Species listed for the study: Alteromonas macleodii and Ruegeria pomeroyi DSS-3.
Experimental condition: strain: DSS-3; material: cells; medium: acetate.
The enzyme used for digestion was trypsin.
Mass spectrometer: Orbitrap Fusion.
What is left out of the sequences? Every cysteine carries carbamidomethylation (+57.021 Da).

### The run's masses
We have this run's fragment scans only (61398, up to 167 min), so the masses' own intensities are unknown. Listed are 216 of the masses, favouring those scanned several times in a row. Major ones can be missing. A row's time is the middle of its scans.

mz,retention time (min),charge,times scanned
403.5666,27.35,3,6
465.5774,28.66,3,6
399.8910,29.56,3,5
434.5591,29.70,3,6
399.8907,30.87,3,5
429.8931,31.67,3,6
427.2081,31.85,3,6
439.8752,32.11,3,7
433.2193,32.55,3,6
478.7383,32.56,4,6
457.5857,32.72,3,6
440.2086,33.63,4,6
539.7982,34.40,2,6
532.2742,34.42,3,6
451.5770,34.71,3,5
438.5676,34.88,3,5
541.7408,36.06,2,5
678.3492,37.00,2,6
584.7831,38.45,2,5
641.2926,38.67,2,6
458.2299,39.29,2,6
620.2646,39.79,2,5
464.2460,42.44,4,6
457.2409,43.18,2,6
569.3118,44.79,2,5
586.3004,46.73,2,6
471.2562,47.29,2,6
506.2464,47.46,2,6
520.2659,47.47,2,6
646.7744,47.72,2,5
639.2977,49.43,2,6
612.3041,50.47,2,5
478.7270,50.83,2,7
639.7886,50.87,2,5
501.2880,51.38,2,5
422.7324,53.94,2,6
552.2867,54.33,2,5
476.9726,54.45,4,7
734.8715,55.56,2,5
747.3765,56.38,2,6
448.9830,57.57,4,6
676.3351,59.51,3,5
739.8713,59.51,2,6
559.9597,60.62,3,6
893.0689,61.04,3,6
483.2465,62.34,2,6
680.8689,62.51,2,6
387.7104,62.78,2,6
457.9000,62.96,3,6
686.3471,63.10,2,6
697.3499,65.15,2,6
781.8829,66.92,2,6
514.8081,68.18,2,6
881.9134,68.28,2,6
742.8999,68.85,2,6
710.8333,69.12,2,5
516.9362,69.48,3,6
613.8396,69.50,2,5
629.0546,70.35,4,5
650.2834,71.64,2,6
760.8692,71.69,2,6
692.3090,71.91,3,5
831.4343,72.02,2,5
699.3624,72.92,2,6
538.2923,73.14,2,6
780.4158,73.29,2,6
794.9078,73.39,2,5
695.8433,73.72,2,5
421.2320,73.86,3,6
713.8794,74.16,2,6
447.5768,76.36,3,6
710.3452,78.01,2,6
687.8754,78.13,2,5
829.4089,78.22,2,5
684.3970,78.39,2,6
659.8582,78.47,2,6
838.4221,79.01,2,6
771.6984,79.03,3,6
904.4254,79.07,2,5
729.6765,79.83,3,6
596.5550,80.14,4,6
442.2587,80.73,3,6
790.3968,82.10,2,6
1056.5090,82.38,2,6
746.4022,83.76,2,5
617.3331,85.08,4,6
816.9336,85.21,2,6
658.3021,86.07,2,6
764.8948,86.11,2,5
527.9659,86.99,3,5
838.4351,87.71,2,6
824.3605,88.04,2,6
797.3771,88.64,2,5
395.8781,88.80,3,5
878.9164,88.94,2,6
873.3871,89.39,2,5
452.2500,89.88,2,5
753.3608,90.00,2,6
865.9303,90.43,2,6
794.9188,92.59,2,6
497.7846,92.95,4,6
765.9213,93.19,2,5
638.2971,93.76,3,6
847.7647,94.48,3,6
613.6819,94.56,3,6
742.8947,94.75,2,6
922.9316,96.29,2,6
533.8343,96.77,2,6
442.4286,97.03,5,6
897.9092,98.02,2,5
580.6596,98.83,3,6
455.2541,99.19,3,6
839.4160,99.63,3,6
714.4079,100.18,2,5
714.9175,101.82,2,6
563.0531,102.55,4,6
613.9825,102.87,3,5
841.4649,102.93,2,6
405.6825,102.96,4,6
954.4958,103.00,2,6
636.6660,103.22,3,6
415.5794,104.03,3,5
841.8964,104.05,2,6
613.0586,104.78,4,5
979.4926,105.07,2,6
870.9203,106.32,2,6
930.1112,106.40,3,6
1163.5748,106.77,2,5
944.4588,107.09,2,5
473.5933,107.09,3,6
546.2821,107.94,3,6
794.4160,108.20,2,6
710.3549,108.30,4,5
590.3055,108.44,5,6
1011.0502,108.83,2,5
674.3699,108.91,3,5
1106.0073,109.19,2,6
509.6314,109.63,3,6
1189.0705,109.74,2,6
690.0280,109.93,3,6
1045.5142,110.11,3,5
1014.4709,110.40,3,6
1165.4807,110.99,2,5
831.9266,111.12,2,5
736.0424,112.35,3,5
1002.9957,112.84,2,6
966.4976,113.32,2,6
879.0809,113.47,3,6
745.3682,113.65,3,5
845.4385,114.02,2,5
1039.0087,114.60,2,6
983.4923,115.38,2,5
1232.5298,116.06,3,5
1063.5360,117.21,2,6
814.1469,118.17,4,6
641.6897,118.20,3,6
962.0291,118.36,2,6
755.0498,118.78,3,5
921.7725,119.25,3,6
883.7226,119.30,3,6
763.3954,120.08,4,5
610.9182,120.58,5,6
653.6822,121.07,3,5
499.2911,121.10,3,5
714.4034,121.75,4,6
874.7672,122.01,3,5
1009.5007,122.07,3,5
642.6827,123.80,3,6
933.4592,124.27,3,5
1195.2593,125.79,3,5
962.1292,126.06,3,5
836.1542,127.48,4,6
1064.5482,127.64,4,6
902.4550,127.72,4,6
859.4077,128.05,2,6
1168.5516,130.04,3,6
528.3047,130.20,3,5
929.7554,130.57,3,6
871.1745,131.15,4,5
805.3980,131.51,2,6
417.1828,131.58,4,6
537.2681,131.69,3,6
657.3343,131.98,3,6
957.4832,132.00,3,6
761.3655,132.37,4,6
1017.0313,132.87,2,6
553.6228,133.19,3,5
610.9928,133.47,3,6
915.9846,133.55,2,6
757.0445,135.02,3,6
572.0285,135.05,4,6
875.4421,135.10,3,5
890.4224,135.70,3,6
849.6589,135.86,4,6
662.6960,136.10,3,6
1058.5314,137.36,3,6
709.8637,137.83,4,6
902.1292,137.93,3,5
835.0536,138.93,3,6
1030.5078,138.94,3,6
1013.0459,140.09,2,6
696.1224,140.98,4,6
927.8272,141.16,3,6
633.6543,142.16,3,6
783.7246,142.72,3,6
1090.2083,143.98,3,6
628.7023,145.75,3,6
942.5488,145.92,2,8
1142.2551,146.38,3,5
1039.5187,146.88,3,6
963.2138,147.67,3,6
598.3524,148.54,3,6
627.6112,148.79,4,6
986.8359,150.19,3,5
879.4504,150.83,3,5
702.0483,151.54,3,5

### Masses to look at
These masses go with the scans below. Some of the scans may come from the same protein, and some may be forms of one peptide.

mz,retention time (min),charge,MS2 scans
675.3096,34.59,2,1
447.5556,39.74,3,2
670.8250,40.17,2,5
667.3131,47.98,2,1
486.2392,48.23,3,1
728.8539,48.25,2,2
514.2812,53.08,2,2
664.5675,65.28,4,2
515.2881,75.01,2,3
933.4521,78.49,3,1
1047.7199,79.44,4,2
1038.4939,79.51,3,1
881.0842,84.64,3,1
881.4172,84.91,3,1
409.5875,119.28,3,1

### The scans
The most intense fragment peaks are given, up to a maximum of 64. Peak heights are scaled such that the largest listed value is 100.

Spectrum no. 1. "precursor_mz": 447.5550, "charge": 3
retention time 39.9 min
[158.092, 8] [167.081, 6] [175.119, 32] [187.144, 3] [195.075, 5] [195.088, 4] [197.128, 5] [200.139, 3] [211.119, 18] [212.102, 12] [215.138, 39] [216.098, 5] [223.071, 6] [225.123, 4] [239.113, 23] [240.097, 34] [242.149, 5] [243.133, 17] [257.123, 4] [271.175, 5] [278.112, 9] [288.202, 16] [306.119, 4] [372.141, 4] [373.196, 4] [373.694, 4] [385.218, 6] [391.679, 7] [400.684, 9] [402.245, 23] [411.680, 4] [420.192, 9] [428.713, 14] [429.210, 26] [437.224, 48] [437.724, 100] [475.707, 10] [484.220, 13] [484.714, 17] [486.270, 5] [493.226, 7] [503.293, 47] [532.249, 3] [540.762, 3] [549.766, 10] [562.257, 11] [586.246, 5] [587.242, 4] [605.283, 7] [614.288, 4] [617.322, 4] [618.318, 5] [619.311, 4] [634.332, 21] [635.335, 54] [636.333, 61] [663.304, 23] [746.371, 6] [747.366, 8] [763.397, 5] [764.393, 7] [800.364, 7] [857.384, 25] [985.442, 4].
Hits: {"LEIQGHTDSQGR": "99%"}
Assigned peaks:
y1-NH3+	158.092
y1+	175.119
a2+	215.138
b2-H2O+	225.123
b2+	243.133
y7-H2O++	391.679
y7++	400.684
y8-H2O++	420.192
y9-H2O++	484.220
y9-NH3++	484.714
y9++	493.226
y10-H2O++	540.762
y10++	549.766
y5+	562.257
y11-H2O++	605.283
y11++	614.288
y6+	663.304
y7+	800.364
y8+	857.384
y9+	985.442

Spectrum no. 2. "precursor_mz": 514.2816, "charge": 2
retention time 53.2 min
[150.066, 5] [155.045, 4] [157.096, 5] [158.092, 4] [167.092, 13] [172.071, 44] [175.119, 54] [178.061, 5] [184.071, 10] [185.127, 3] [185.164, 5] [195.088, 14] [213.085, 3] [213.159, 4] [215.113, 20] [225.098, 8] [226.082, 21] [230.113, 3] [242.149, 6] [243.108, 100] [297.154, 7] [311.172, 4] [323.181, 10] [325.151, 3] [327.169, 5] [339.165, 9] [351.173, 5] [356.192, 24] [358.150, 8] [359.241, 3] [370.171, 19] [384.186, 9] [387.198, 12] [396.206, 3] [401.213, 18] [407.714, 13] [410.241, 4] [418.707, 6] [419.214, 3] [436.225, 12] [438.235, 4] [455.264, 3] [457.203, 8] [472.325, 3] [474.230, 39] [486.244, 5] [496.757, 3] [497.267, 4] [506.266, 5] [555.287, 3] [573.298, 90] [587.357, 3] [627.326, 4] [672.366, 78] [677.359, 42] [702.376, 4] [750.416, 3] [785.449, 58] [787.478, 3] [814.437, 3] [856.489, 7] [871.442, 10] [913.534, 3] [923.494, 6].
Hits: {"NGALVVSPDR": "99%"}
Assigned peaks:
b2-NH3+	155.045
y1-NH3+	158.092
b2+	172.071
y1+	175.119
AL internal	185.127
LV-CO internal	185.164
PD internal	213.085
LV internal	213.159
a3+	215.113
b3-H2O+	225.098
b3-NH3+	226.082
GAL internal	242.149
b3+	243.108
b4-NH3+	339.165
b4+	356.192
y3-NH3+	370.171
y3+	387.198
b5-NH3+	438.235
b5+	455.264
y4-NH3+	457.203
y4+	474.230
y5-H2O+	555.287
y5+	573.298
y6+	672.366
y7+	785.449
y8+	856.489
Looks chimeric with: GVGHYLPER/2 at m/z 514.27, with b2+ 157.096, y3+ 401.213, b6+ 627.326, y5+ 677.359, y7+ 871.442

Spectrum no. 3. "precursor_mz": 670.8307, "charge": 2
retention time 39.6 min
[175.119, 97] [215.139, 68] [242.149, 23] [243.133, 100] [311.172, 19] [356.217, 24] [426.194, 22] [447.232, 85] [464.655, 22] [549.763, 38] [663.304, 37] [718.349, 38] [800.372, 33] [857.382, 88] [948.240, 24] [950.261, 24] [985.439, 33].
The same neutral mass as scan 1, at another charge and at about the same time. Shared peaks include that scan's b2+, y1+, y6+, y7+, y8+, y9+ and y10++.
Hits: {"LEIQGHTDSQGR": "99%"}
Assigned peaks:
y1+	175.119
a2+	215.139
IQ internal	242.149
b2+	243.133
b3+	356.217
y4+	447.232
y10++	549.763
y6+	663.304
y7+	800.372
y8+	857.382
y9+	985.439

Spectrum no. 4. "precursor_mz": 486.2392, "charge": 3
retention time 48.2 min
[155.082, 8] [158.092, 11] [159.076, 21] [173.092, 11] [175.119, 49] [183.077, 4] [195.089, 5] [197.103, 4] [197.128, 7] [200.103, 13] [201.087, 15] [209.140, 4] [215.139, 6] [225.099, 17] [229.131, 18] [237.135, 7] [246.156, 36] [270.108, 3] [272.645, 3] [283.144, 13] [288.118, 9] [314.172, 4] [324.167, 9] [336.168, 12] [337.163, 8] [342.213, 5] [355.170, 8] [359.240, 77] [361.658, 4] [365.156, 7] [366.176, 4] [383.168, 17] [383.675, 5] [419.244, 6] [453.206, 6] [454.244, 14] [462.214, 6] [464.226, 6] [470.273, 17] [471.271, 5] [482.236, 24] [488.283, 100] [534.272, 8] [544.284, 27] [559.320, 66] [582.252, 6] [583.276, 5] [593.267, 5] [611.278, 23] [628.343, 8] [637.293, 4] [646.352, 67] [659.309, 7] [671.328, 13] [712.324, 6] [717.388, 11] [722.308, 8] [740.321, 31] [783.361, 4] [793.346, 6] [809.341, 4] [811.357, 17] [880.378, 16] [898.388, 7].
Hits: {"GTSHVEEASAEIAR": "99%"}
Assigned peaks:
y1-NH3+	158.092
b2+	159.076
EA-CO internal	173.092
y1+	175.119
EA-H2O internal	183.077
SH-CO internal	197.103
EA internal	201.087
HV-CO internal	209.140
SH internal	225.099
y2-NH3+	229.131
HV internal	237.135
y2+	246.156
EAS-H2O internal	270.108
EAS internal	288.118
AEI internal	314.172
SHV internal	324.167
y3-NH3+	342.213
a4+	355.170
y3+	359.240
b7-H2O++	361.658
b4-H2O+	365.156
HVE internal	366.176
b4+	383.168
SHVE internal	453.206
a5+	454.244
b5-H2O+	464.226
y4-H2O+	470.273
b5+	482.236
y4+	488.283
y5+	559.320
b6-H2O+	593.267
b6+	611.278
y6-H2O+	628.343
y6+	646.352
a7+	712.324
y7+	717.388
b7-H2O+	722.308
b7+	740.321
a8+	783.361
b8-H2O+	793.346
b8+	811.357
b9-H2O+	880.378
b9+	898.388
Looks chimeric with: GAAVHDLMR/2 at m/z 485.25, with b3+ 200.103, y3+ 419.244, y4+ 534.272, y5+ 671.328

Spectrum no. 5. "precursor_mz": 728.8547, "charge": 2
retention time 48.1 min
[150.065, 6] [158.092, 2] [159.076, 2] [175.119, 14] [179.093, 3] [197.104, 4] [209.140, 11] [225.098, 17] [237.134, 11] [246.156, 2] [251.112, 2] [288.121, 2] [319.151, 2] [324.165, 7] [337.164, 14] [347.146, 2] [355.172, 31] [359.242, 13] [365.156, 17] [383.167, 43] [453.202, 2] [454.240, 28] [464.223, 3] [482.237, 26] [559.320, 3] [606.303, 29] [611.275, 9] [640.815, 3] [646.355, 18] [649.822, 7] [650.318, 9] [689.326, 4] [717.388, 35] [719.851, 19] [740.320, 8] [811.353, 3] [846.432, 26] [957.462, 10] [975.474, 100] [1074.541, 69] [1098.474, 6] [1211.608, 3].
The same neutral mass as scan 4, at another charge and at about the same time. The peaks in common include that scan's b7+, b8+, y1+, y2+, y3+, y5+, y6+ and y7+.
Hits: {"GTSHVEEASAEIAR": "99%"}
Assigned peaks:
y1-NH3+	158.092
b2+	159.076
y1+	175.119
SH-CO internal	197.104
HV-CO internal	209.140
SH internal	225.098
HV internal	237.134
y2+	246.156
EAS internal	288.121
SHV internal	324.165
a4+	355.172
y3+	359.242
b4-H2O+	365.156
b4+	383.167
a5+	454.240
b5-H2O+	464.223
b5+	482.237
y5+	559.320
y11++	606.303
b6+	611.275
y12-H2O++	640.815
y6+	646.355
y12++	649.822
y12++ 13C	650.318
y7+	717.388
prec-H2O++	719.851
b7+	740.320
b8+	811.353
y8+	846.432
y9-H2O+	957.462
y9+	975.474
y10+	1074.541
b11+	1098.474
y11+	1211.608

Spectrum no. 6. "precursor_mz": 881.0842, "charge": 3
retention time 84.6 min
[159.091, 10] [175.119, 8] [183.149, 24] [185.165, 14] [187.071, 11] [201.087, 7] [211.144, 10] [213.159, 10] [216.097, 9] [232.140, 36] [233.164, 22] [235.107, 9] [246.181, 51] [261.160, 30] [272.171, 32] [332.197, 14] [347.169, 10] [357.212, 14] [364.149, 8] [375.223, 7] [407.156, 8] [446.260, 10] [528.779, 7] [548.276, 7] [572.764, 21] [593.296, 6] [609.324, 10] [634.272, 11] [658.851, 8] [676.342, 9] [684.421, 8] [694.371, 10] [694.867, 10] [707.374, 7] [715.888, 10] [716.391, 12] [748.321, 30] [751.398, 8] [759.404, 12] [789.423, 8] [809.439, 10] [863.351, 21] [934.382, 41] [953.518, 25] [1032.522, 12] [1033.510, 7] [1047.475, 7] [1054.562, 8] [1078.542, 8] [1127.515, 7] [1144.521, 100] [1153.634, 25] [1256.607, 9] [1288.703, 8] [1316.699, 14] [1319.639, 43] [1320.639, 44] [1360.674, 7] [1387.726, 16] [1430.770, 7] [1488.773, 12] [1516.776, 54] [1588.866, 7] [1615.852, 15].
Hits: {"VLTASYAAVGYGESQPIADNGTEDGR": "90%"}
Assigned peaks:
y1+	175.119
a2+	185.165
b2+	213.159
y2+	232.140
y3+	347.169
GYGE internal	407.156
y11++	572.764
y6+	634.272
y7+	748.321
b8-H2O+	759.404
y8+	863.351
y9+	934.382
y10+	1047.475
b11-H2O+	1078.542
y11+	1144.521

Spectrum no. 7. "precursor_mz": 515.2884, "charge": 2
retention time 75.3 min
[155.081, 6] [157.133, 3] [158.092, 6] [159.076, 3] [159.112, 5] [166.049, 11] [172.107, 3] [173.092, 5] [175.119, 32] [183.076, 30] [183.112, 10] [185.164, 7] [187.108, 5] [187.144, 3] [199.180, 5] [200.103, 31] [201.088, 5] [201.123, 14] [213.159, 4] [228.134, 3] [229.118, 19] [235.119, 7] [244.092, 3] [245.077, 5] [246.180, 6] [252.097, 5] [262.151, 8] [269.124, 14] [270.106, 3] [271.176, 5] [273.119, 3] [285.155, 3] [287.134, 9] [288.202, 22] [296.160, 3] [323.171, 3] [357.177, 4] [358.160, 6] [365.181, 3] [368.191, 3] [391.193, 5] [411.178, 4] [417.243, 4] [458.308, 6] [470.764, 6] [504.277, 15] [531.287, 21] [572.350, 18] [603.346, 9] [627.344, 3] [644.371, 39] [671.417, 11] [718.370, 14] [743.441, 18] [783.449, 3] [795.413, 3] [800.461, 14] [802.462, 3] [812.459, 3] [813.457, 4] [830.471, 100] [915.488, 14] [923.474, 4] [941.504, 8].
Hits: {"AQSVLNELR": "99%"}
Assigned peaks:
y1-NH3+	158.092
SV-CO internal	159.112
a2+	172.107
y1+	175.119
b2-NH3+	183.076
VL-CO internal	185.164
SV internal	187.108
b2+	200.103
VL internal	213.159
LN internal	228.134
NE internal	244.092
b3-H2O+	269.124
b3-NH3+	270.106
y2-NH3+	271.176
b3+	287.134
y2+	288.202
LNE internal	357.177
b4-H2O+	368.191
y3+	417.243
y8-H2O++	470.764
y4+	531.287
y5-NH3+	627.344
y5+	644.371
y6+	743.441
y7-H2O+	812.459
y7+	830.471
y8-NH3+	941.504

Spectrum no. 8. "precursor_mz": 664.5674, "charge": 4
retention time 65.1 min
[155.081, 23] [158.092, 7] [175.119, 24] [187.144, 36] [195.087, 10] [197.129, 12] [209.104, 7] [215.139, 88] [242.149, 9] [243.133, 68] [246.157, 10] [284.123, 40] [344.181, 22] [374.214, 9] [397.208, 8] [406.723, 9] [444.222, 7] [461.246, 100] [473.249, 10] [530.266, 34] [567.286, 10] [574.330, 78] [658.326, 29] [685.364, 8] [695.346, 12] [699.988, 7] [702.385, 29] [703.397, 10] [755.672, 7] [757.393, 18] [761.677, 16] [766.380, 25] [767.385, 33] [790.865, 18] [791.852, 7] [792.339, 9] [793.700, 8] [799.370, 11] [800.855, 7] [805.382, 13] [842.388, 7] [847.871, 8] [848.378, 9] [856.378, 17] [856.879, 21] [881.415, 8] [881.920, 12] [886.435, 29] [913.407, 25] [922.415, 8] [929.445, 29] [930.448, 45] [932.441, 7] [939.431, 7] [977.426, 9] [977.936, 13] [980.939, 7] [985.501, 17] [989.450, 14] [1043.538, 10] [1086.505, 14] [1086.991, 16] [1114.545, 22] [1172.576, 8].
Hits: {"LEIQGHTDSQGREEMNQQLSQAR": "99%"}
Assigned peaks:
y1-NH3+	158.092
y1+	175.119
GH internal	195.087
a2+	215.139
IQ internal	242.149
b2+	243.133
y2+	246.157
y3+	374.214
y7-H2O++	406.723
y4-NH3+	444.222
y4+	461.246
y5+	574.330
y6-NH3+	685.364
y6+	702.385
b14++	790.865
b15-NH3++	847.871
b15-NH3++ 13C	848.378
b15++	856.378
b15++ 13C	856.879
y15++	881.415
y15++ 13C	881.920
b16++	913.407
b17++	977.426
b17++ 13C	977.936
y17-NH3++	980.939
y17++	989.450
y19++	1086.505
Looks chimeric with: TLEVEVQGPGSGR/2 at m/z 664.84, with b3+ 344.181, y5+ 473.249, y6+ 530.266, y7+ 658.326, y8+ 757.393, y9+ 886.435, y10+ 985.501, y11+ 1114.545

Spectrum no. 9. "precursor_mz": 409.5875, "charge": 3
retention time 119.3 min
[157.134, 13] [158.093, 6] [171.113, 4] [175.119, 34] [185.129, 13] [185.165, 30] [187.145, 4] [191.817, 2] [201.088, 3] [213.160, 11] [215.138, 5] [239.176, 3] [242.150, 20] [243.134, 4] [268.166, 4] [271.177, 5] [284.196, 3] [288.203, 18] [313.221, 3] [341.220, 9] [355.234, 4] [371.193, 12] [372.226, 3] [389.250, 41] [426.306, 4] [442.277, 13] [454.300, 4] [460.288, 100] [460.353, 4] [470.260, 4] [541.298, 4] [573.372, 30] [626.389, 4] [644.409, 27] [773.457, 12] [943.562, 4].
Hits: {"VLAGLEALATLR": "99%"}
Assigned peaks:
LA-CO internal	157.134
y1-NH3+	158.093
GL internal	171.113
y1+	175.119
LA internal	185.129
a2+	185.165
TL-CO internal	187.145
EA internal	201.088
b2+	213.160
TL internal	215.138
LAG internal	242.150
LE internal	243.134
y2-NH3+	271.177
b3+	284.196
y2+	288.203
a4+	313.221
b4+	341.220
LAGL internal	355.234
AGLE internal	371.193
y3-NH3+	372.226
y3+	389.250
a5+	426.306
y4-H2O+	442.277
b5+	454.300
y4+	460.288
y5+	573.372
y6+	644.409
y7+	773.457
y9+	943.562

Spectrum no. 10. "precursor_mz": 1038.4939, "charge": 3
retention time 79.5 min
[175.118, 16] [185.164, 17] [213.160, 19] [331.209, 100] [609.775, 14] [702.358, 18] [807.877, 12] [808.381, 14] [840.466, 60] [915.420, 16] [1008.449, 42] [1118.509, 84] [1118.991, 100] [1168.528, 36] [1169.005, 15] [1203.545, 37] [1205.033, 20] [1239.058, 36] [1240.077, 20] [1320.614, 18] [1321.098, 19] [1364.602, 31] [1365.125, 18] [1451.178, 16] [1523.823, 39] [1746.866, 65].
Hits: {"VLTASYAAVGYGESQPIADNGTEDGREANR at M+2": "90%"}
Assigned peaks:
y1+	175.118
a2+	185.164
b2+	213.160
y11++	609.775
y6+	702.358
y15++	807.877
y15++ 13C	808.381
y17++	915.420
y19++	1008.449
y21++	1118.509
y23++	1203.545
y24++	1239.058
y25++	1320.614

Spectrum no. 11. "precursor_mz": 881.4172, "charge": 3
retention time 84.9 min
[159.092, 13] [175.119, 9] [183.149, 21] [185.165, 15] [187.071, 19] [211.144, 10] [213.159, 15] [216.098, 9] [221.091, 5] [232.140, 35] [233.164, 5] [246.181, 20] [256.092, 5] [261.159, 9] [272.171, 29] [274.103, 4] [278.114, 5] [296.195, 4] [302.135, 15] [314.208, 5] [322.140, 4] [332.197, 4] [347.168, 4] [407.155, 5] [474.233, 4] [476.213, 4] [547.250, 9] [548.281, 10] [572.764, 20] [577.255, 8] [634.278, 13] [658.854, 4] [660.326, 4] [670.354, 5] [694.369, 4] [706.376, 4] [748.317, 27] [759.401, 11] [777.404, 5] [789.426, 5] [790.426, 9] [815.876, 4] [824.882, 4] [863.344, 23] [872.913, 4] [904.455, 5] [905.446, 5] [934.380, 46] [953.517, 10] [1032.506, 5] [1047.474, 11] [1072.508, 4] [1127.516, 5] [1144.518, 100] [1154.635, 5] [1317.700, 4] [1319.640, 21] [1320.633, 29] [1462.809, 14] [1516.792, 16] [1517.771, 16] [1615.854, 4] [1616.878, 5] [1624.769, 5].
Hits: {"VLTASYAAVGYGESQPIADNGTEDGR at M+1": "98%"}
Assigned peaks:
y1+	175.119
PI-CO internal	183.149
a2+	185.165
GE internal	187.071
PI internal	211.144
b2+	213.159
SQ internal	216.098
GY internal	221.091
y2+	232.140
GES-H2O internal	256.092
GES internal	274.103
GYG internal	278.114
b3-H2O+	296.195
b3+	314.208
ASY internal	322.140
y3+	347.168
GYGE internal	407.155
y4+	476.213
y11++	572.764
y5+	577.255
y6+	634.278
b7+	706.376
y7+	748.317
b8-H2O+	759.401
b8+	777.404
y8+	863.344
y9+	934.380
y10+	1047.474
y11+	1144.518

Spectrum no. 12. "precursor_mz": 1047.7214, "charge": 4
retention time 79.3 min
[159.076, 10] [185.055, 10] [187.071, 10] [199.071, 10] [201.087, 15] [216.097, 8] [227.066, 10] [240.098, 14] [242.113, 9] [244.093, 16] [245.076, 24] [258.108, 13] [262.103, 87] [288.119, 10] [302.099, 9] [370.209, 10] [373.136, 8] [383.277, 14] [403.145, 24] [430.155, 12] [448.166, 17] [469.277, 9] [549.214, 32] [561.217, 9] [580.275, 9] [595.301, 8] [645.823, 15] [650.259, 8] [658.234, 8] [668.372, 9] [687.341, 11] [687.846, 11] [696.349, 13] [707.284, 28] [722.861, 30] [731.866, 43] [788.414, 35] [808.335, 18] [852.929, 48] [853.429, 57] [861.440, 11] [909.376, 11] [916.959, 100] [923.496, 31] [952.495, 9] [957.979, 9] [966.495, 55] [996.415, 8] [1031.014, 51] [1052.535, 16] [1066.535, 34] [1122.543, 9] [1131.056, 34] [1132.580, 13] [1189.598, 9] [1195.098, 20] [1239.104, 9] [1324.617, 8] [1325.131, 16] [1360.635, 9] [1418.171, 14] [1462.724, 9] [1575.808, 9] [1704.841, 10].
Hits: {"LIRPEQADEHTTALEQVEAEQSGDADTEQSTTGTTGEDQ": "99%"}
Assigned peaks:
TG internal	159.076
AD internal	187.071
EA internal	201.087
QS internal	216.097
EQ-H2O internal	240.098
y2-H2O+	244.093
y2-NH3+	245.076
EQ internal	258.108
y2+	262.103
ADT internal	288.119
DAD internal	302.099
y3-H2O+	373.136
b3+	383.277
DADT internal	403.145
y4-H2O+	430.155
y4+	448.166
y5+	549.214
b10++	595.301
b11++	645.823
y6+	650.259
b12-H2O++	687.341
b12-H2O++ 13C	687.846
b12++	696.349
y7+	707.284
b13-H2O++	722.861
b13++	731.866
b14++	788.414
y8+	808.335
b15++	852.929
b15++ 13C	853.429
y9+	909.376
b16++	916.959
b8+	923.496
b17-NH3++	957.979
b17++	966.495
y10+	996.415
b18++	1031.014
b9+	1052.535
b19++	1066.535
b20-NH3++	1122.543
b20++	1131.056
b10+	1189.598
b24++	1324.617
b13+	1462.724
b14+	1575.808
b15+	1704.841

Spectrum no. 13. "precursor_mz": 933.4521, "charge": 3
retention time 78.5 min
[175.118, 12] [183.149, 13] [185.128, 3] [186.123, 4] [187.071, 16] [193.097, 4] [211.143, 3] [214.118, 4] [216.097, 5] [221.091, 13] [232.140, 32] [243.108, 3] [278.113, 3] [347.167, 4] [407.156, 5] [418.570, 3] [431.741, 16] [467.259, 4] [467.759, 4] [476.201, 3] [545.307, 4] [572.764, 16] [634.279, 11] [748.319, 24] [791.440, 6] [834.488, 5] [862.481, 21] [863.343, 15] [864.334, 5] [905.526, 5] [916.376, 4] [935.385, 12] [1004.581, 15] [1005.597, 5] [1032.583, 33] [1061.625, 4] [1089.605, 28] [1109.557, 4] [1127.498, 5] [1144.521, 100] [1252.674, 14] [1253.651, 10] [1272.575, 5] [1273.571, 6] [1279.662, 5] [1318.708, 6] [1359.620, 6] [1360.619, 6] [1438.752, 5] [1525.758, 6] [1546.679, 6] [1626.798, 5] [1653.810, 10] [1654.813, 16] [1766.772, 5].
Hits: {"RVLTASYAAVGYGESQPIADNGTEDGR at M+1": "99%"}
Assigned peaks:
y1+	175.118
PI-CO internal	183.149
IA internal	185.128
GE internal	187.071
GY-CO internal	193.097
PI internal	211.143
SQ internal	216.097
GY internal	221.091
y2+	232.140
GYG internal	278.113
y3+	347.167
GYGE internal	407.156
b8++	431.741
b9++	467.259
b9++ 13C	467.759
y4+	476.201
b11++	545.307
y11++	572.764
y6+	634.279
y7+	748.319
b7+	791.440
b8+	862.481
y8+	863.343
y9-H2O+	916.376
a10+	1004.581
b10+	1032.583
b11+	1089.605
y11-NH3+	1127.498
y11+	1144.521
b12+	1252.674
y12+	1272.575
y12+ 13C	1273.571
y13+	1359.620
y13+ 13C	1360.619
b14+	1438.752
b15+	1525.758
b16+	1653.810
b16+ 13C	1654.813

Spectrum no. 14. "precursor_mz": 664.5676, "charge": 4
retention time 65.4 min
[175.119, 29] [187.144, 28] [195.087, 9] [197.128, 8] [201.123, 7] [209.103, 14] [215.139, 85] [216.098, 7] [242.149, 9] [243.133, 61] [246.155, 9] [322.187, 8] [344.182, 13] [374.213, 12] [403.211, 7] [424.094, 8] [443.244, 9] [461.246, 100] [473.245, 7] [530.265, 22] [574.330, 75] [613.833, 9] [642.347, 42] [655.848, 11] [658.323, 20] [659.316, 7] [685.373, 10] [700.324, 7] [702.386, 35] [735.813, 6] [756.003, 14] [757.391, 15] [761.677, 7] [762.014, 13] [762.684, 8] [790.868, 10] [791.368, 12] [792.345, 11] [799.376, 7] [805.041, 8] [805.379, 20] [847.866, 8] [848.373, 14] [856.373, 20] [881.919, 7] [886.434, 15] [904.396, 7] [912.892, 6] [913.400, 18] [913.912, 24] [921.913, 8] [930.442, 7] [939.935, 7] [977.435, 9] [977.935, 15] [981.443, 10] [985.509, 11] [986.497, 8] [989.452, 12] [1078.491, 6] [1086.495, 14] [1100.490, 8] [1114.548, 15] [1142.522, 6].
Same precursor as scan 8 and at about the same time. The peaks in common include that scan's y1+, y2+, y3+, y4+, y5+, y6+, y17++ and y19++.
Hits: {"LEIQGHTDSQGREEMNQQLSQAR": "99%"}
Assigned peaks:
y1+	175.119
GH internal	195.087
LS internal	201.123
a2+	215.139
SQ internal	216.098
IQ internal	242.149
b2+	243.133
y2+	246.155
y3+	374.213
y4+	461.246
y5+	574.330
y6+	702.386
b14++	790.868
b14++ 13C	791.368
y21+++	805.041
y21+++ 13C	805.379
b15-NH3++	847.866
b15-NH3++ 13C	848.373
b16-H2O++	904.396
b16++	913.400
b17++	977.435
b17++ 13C	977.935
y17++	989.452
y19++	1086.495
Looks chimeric with: TLEVEVQGPGSGR/2 at m/z 664.84, with b3+ 344.182, y5+ 473.245, y6+ 530.265, y7+ 658.323, y8+ 757.391, y9+ 886.434, y10+ 985.509, y11+ 1114.548

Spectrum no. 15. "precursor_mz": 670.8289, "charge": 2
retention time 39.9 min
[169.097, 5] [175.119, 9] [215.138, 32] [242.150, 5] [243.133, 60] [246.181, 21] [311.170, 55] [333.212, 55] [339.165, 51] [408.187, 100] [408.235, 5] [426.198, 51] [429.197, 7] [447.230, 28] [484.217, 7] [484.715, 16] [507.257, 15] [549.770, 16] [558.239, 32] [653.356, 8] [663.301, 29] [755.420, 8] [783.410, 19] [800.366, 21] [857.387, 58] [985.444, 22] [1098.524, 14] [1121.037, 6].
Same neutral mass as scan 1, at another charge and at about the same time. The peaks in common include that scan's b2+, y1+, y6+, y7+, y8+, y9+ and y10++.
Hits: {"LEIQGHTDSQGR": "99%"}
Assigned peaks:
y1+	175.119
a2+	215.138
IQ internal	242.150
b2+	243.133
y8++	429.197
y4+	447.230
y9-H2O++	484.217
y9-NH3++	484.715
y10++	549.770
y6+	663.301
y7+	800.366
y8+	857.387
y9+	985.444
y10+	1098.524

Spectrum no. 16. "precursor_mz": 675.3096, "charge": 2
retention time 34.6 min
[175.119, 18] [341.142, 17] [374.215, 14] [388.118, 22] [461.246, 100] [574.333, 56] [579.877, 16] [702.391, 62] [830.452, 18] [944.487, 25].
Compared with scan 8, the neutral mass is about 1305.64 Da lighter. Shared peaks include that scan's y1+, y3+, y4+, y5+ and y6+.
Hits: {"EEM[Oxidation]NQQLSQAR": "99%"}
Assigned peaks:
y1+	175.119
y3+	374.215
b3-H2O+	388.118
y4+	461.246
y5+	574.333
y6+	702.391
y7+	830.452
y8+	944.487

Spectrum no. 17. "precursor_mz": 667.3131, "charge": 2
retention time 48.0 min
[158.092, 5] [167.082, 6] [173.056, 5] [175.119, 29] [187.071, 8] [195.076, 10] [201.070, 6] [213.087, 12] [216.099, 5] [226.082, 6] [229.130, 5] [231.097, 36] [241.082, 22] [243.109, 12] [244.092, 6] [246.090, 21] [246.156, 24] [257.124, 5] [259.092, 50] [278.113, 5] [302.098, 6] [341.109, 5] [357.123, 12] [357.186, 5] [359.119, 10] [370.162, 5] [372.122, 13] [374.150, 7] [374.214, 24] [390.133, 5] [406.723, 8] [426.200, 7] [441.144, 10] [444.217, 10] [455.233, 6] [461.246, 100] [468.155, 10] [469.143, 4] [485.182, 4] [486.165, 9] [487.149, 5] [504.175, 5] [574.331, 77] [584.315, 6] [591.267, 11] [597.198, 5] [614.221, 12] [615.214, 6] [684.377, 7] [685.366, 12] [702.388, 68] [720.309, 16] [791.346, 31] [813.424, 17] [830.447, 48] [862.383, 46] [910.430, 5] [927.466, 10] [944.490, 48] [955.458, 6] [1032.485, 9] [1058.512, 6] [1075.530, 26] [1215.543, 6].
Relative to scan 16, the neutral mass is about 15.99 Da lighter. Recurring here: scan 16's y1+, y3+, y4+, y5+, y6+, y7+ and y8+.
Hits: {"EEMNQQLSQAR": "99%"}
Assigned peaks:
y1-NH3+	158.092
y1+	175.119
SQ internal	216.099
y2-NH3+	229.130
a2+	231.097
b2-H2O+	241.082
NQ internal	243.109
MN internal	246.090
y2+	246.156
QQ internal	257.124
b2+	259.092
y3-NH3+	357.186
b3-H2O+	372.122
MNQ internal	374.150
y3+	374.214
b3+	390.133
y7-H2O++	406.723
y4-NH3+	444.217
y4+	461.246
b4-H2O+	486.165
b4-NH3+	487.149
b4+	504.175
y5+	574.331
b5-H2O+	614.221
b5-NH3+	615.214
y6-H2O+	684.377
y6-NH3+	685.366
y6+	702.388
y7-NH3+	813.424
y7+	830.447
y8-NH3+	927.466
y8+	944.490
y9-NH3+	1058.512
y9+	1075.530
Looks chimeric with: DGEGLAAECAQGR/2 at m/z 667.29, with b2+ 173.056, b3+ 302.098, b4+ 359.119, y5+ 591.267, y6+ 720.309, y7+ 791.346, y8+ 862.383, y10+ 1032.485

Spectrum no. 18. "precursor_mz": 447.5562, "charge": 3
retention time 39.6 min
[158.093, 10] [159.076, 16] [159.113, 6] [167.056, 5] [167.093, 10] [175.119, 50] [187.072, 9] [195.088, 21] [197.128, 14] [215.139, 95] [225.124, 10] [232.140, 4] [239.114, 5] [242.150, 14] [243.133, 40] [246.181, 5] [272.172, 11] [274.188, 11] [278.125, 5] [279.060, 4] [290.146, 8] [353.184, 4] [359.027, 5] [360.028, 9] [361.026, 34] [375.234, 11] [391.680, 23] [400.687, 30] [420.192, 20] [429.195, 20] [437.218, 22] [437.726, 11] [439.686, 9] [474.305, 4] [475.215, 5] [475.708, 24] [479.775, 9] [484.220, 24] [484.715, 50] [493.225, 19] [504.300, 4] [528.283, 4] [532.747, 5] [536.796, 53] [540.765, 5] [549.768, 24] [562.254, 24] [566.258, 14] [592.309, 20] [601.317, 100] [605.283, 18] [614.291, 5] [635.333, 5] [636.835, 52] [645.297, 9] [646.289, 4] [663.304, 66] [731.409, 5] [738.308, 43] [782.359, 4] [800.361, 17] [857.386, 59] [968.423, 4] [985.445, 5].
The same neutral mass as scan 3, at another charge and at about the same time. The peaks in common include scan 3's b2+, y1+, y6+, y7+, y8+, y9+ and y10++.
Hits: {"LEIQGHTDSQGR": "99%"}
Assigned peaks:
y1-NH3+	158.093
GH-CO internal	167.093
y1+	175.119
GH internal	195.088
a2+	215.139
b2-H2O+	225.124
y2+	232.140
HT internal	239.114
IQ internal	242.150
b2+	243.133
y7-H2O++	391.680
y7++	400.687
y8-H2O++	420.192
y8++	429.195
y9-H2O++	484.220
y9-NH3++	484.715
y9++	493.225
y10-H2O++	540.765
y10++	549.768
y5+	562.254
y11-H2O++	605.283
y11++	614.291
y6-H2O+	645.297
y6+	663.304
y7-H2O+	782.359
y7+	800.361
y8+	857.386
y9-NH3+	968.423
y9+	985.445

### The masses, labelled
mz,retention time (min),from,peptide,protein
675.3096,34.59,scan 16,EEM[Oxidation]NQQLSQAR,OmpA domain protein (Q5LMD3)
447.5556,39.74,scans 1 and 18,LEIQGHTDSQGR,OmpA domain protein (Q5LMD3)
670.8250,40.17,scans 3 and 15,LEIQGHTDSQGR,OmpA domain protein (Q5LMD3)
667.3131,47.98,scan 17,EEMNQQLSQAR,OmpA domain protein (Q5LMD3)
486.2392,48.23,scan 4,GTSHVEEASAEIAR,OmpA domain protein (Q5LMD3)
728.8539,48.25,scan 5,GTSHVEEASAEIAR,OmpA domain protein (Q5LMD3)
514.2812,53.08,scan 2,NGALVVSPDR,OmpA domain protein (Q5LMD3)
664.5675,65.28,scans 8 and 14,LEIQGHTDSQGREEMNQQLSQAR,OmpA domain protein (Q5LMD3)
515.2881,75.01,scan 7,AQSVLNELR,OmpA domain protein (Q5LMD3)
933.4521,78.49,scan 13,RVLTASYAAVGYGESQPIADNGTEDGR at M+1,OmpA domain protein (Q5LMD3)
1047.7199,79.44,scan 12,LIRPEQADEHTTALEQVEAEQSGDADTEQSTTGTTGEDQ,OmpA domain protein (Q5LMD3)
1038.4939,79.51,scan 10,VLTASYAAVGYGESQPIADNGTEDGREANR at M+2,OmpA domain protein (Q5LMD3)
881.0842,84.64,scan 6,VLTASYAAVGYGESQPIADNGTEDGR,OmpA domain protein (Q5LMD3)
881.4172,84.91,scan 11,VLTASYAAVGYGESQPIADNGTEDGR at M+1,OmpA domain protein (Q5LMD3)
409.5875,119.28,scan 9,VLAGLEALATLR,OmpA domain protein (Q5LMD3)

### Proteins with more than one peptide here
- Scans 1, 2, 3, 4, 5, 6, 7, 8, 9, 10, 11, 12, 13, 14, 15, 16, 17 and 18: 11 peptides of OmpA domain protein (SPO3631, Q5LMD3). These scans cover residues 411-432, 437-450, 529-560, 563-593 and 599-637 of its 637 residues.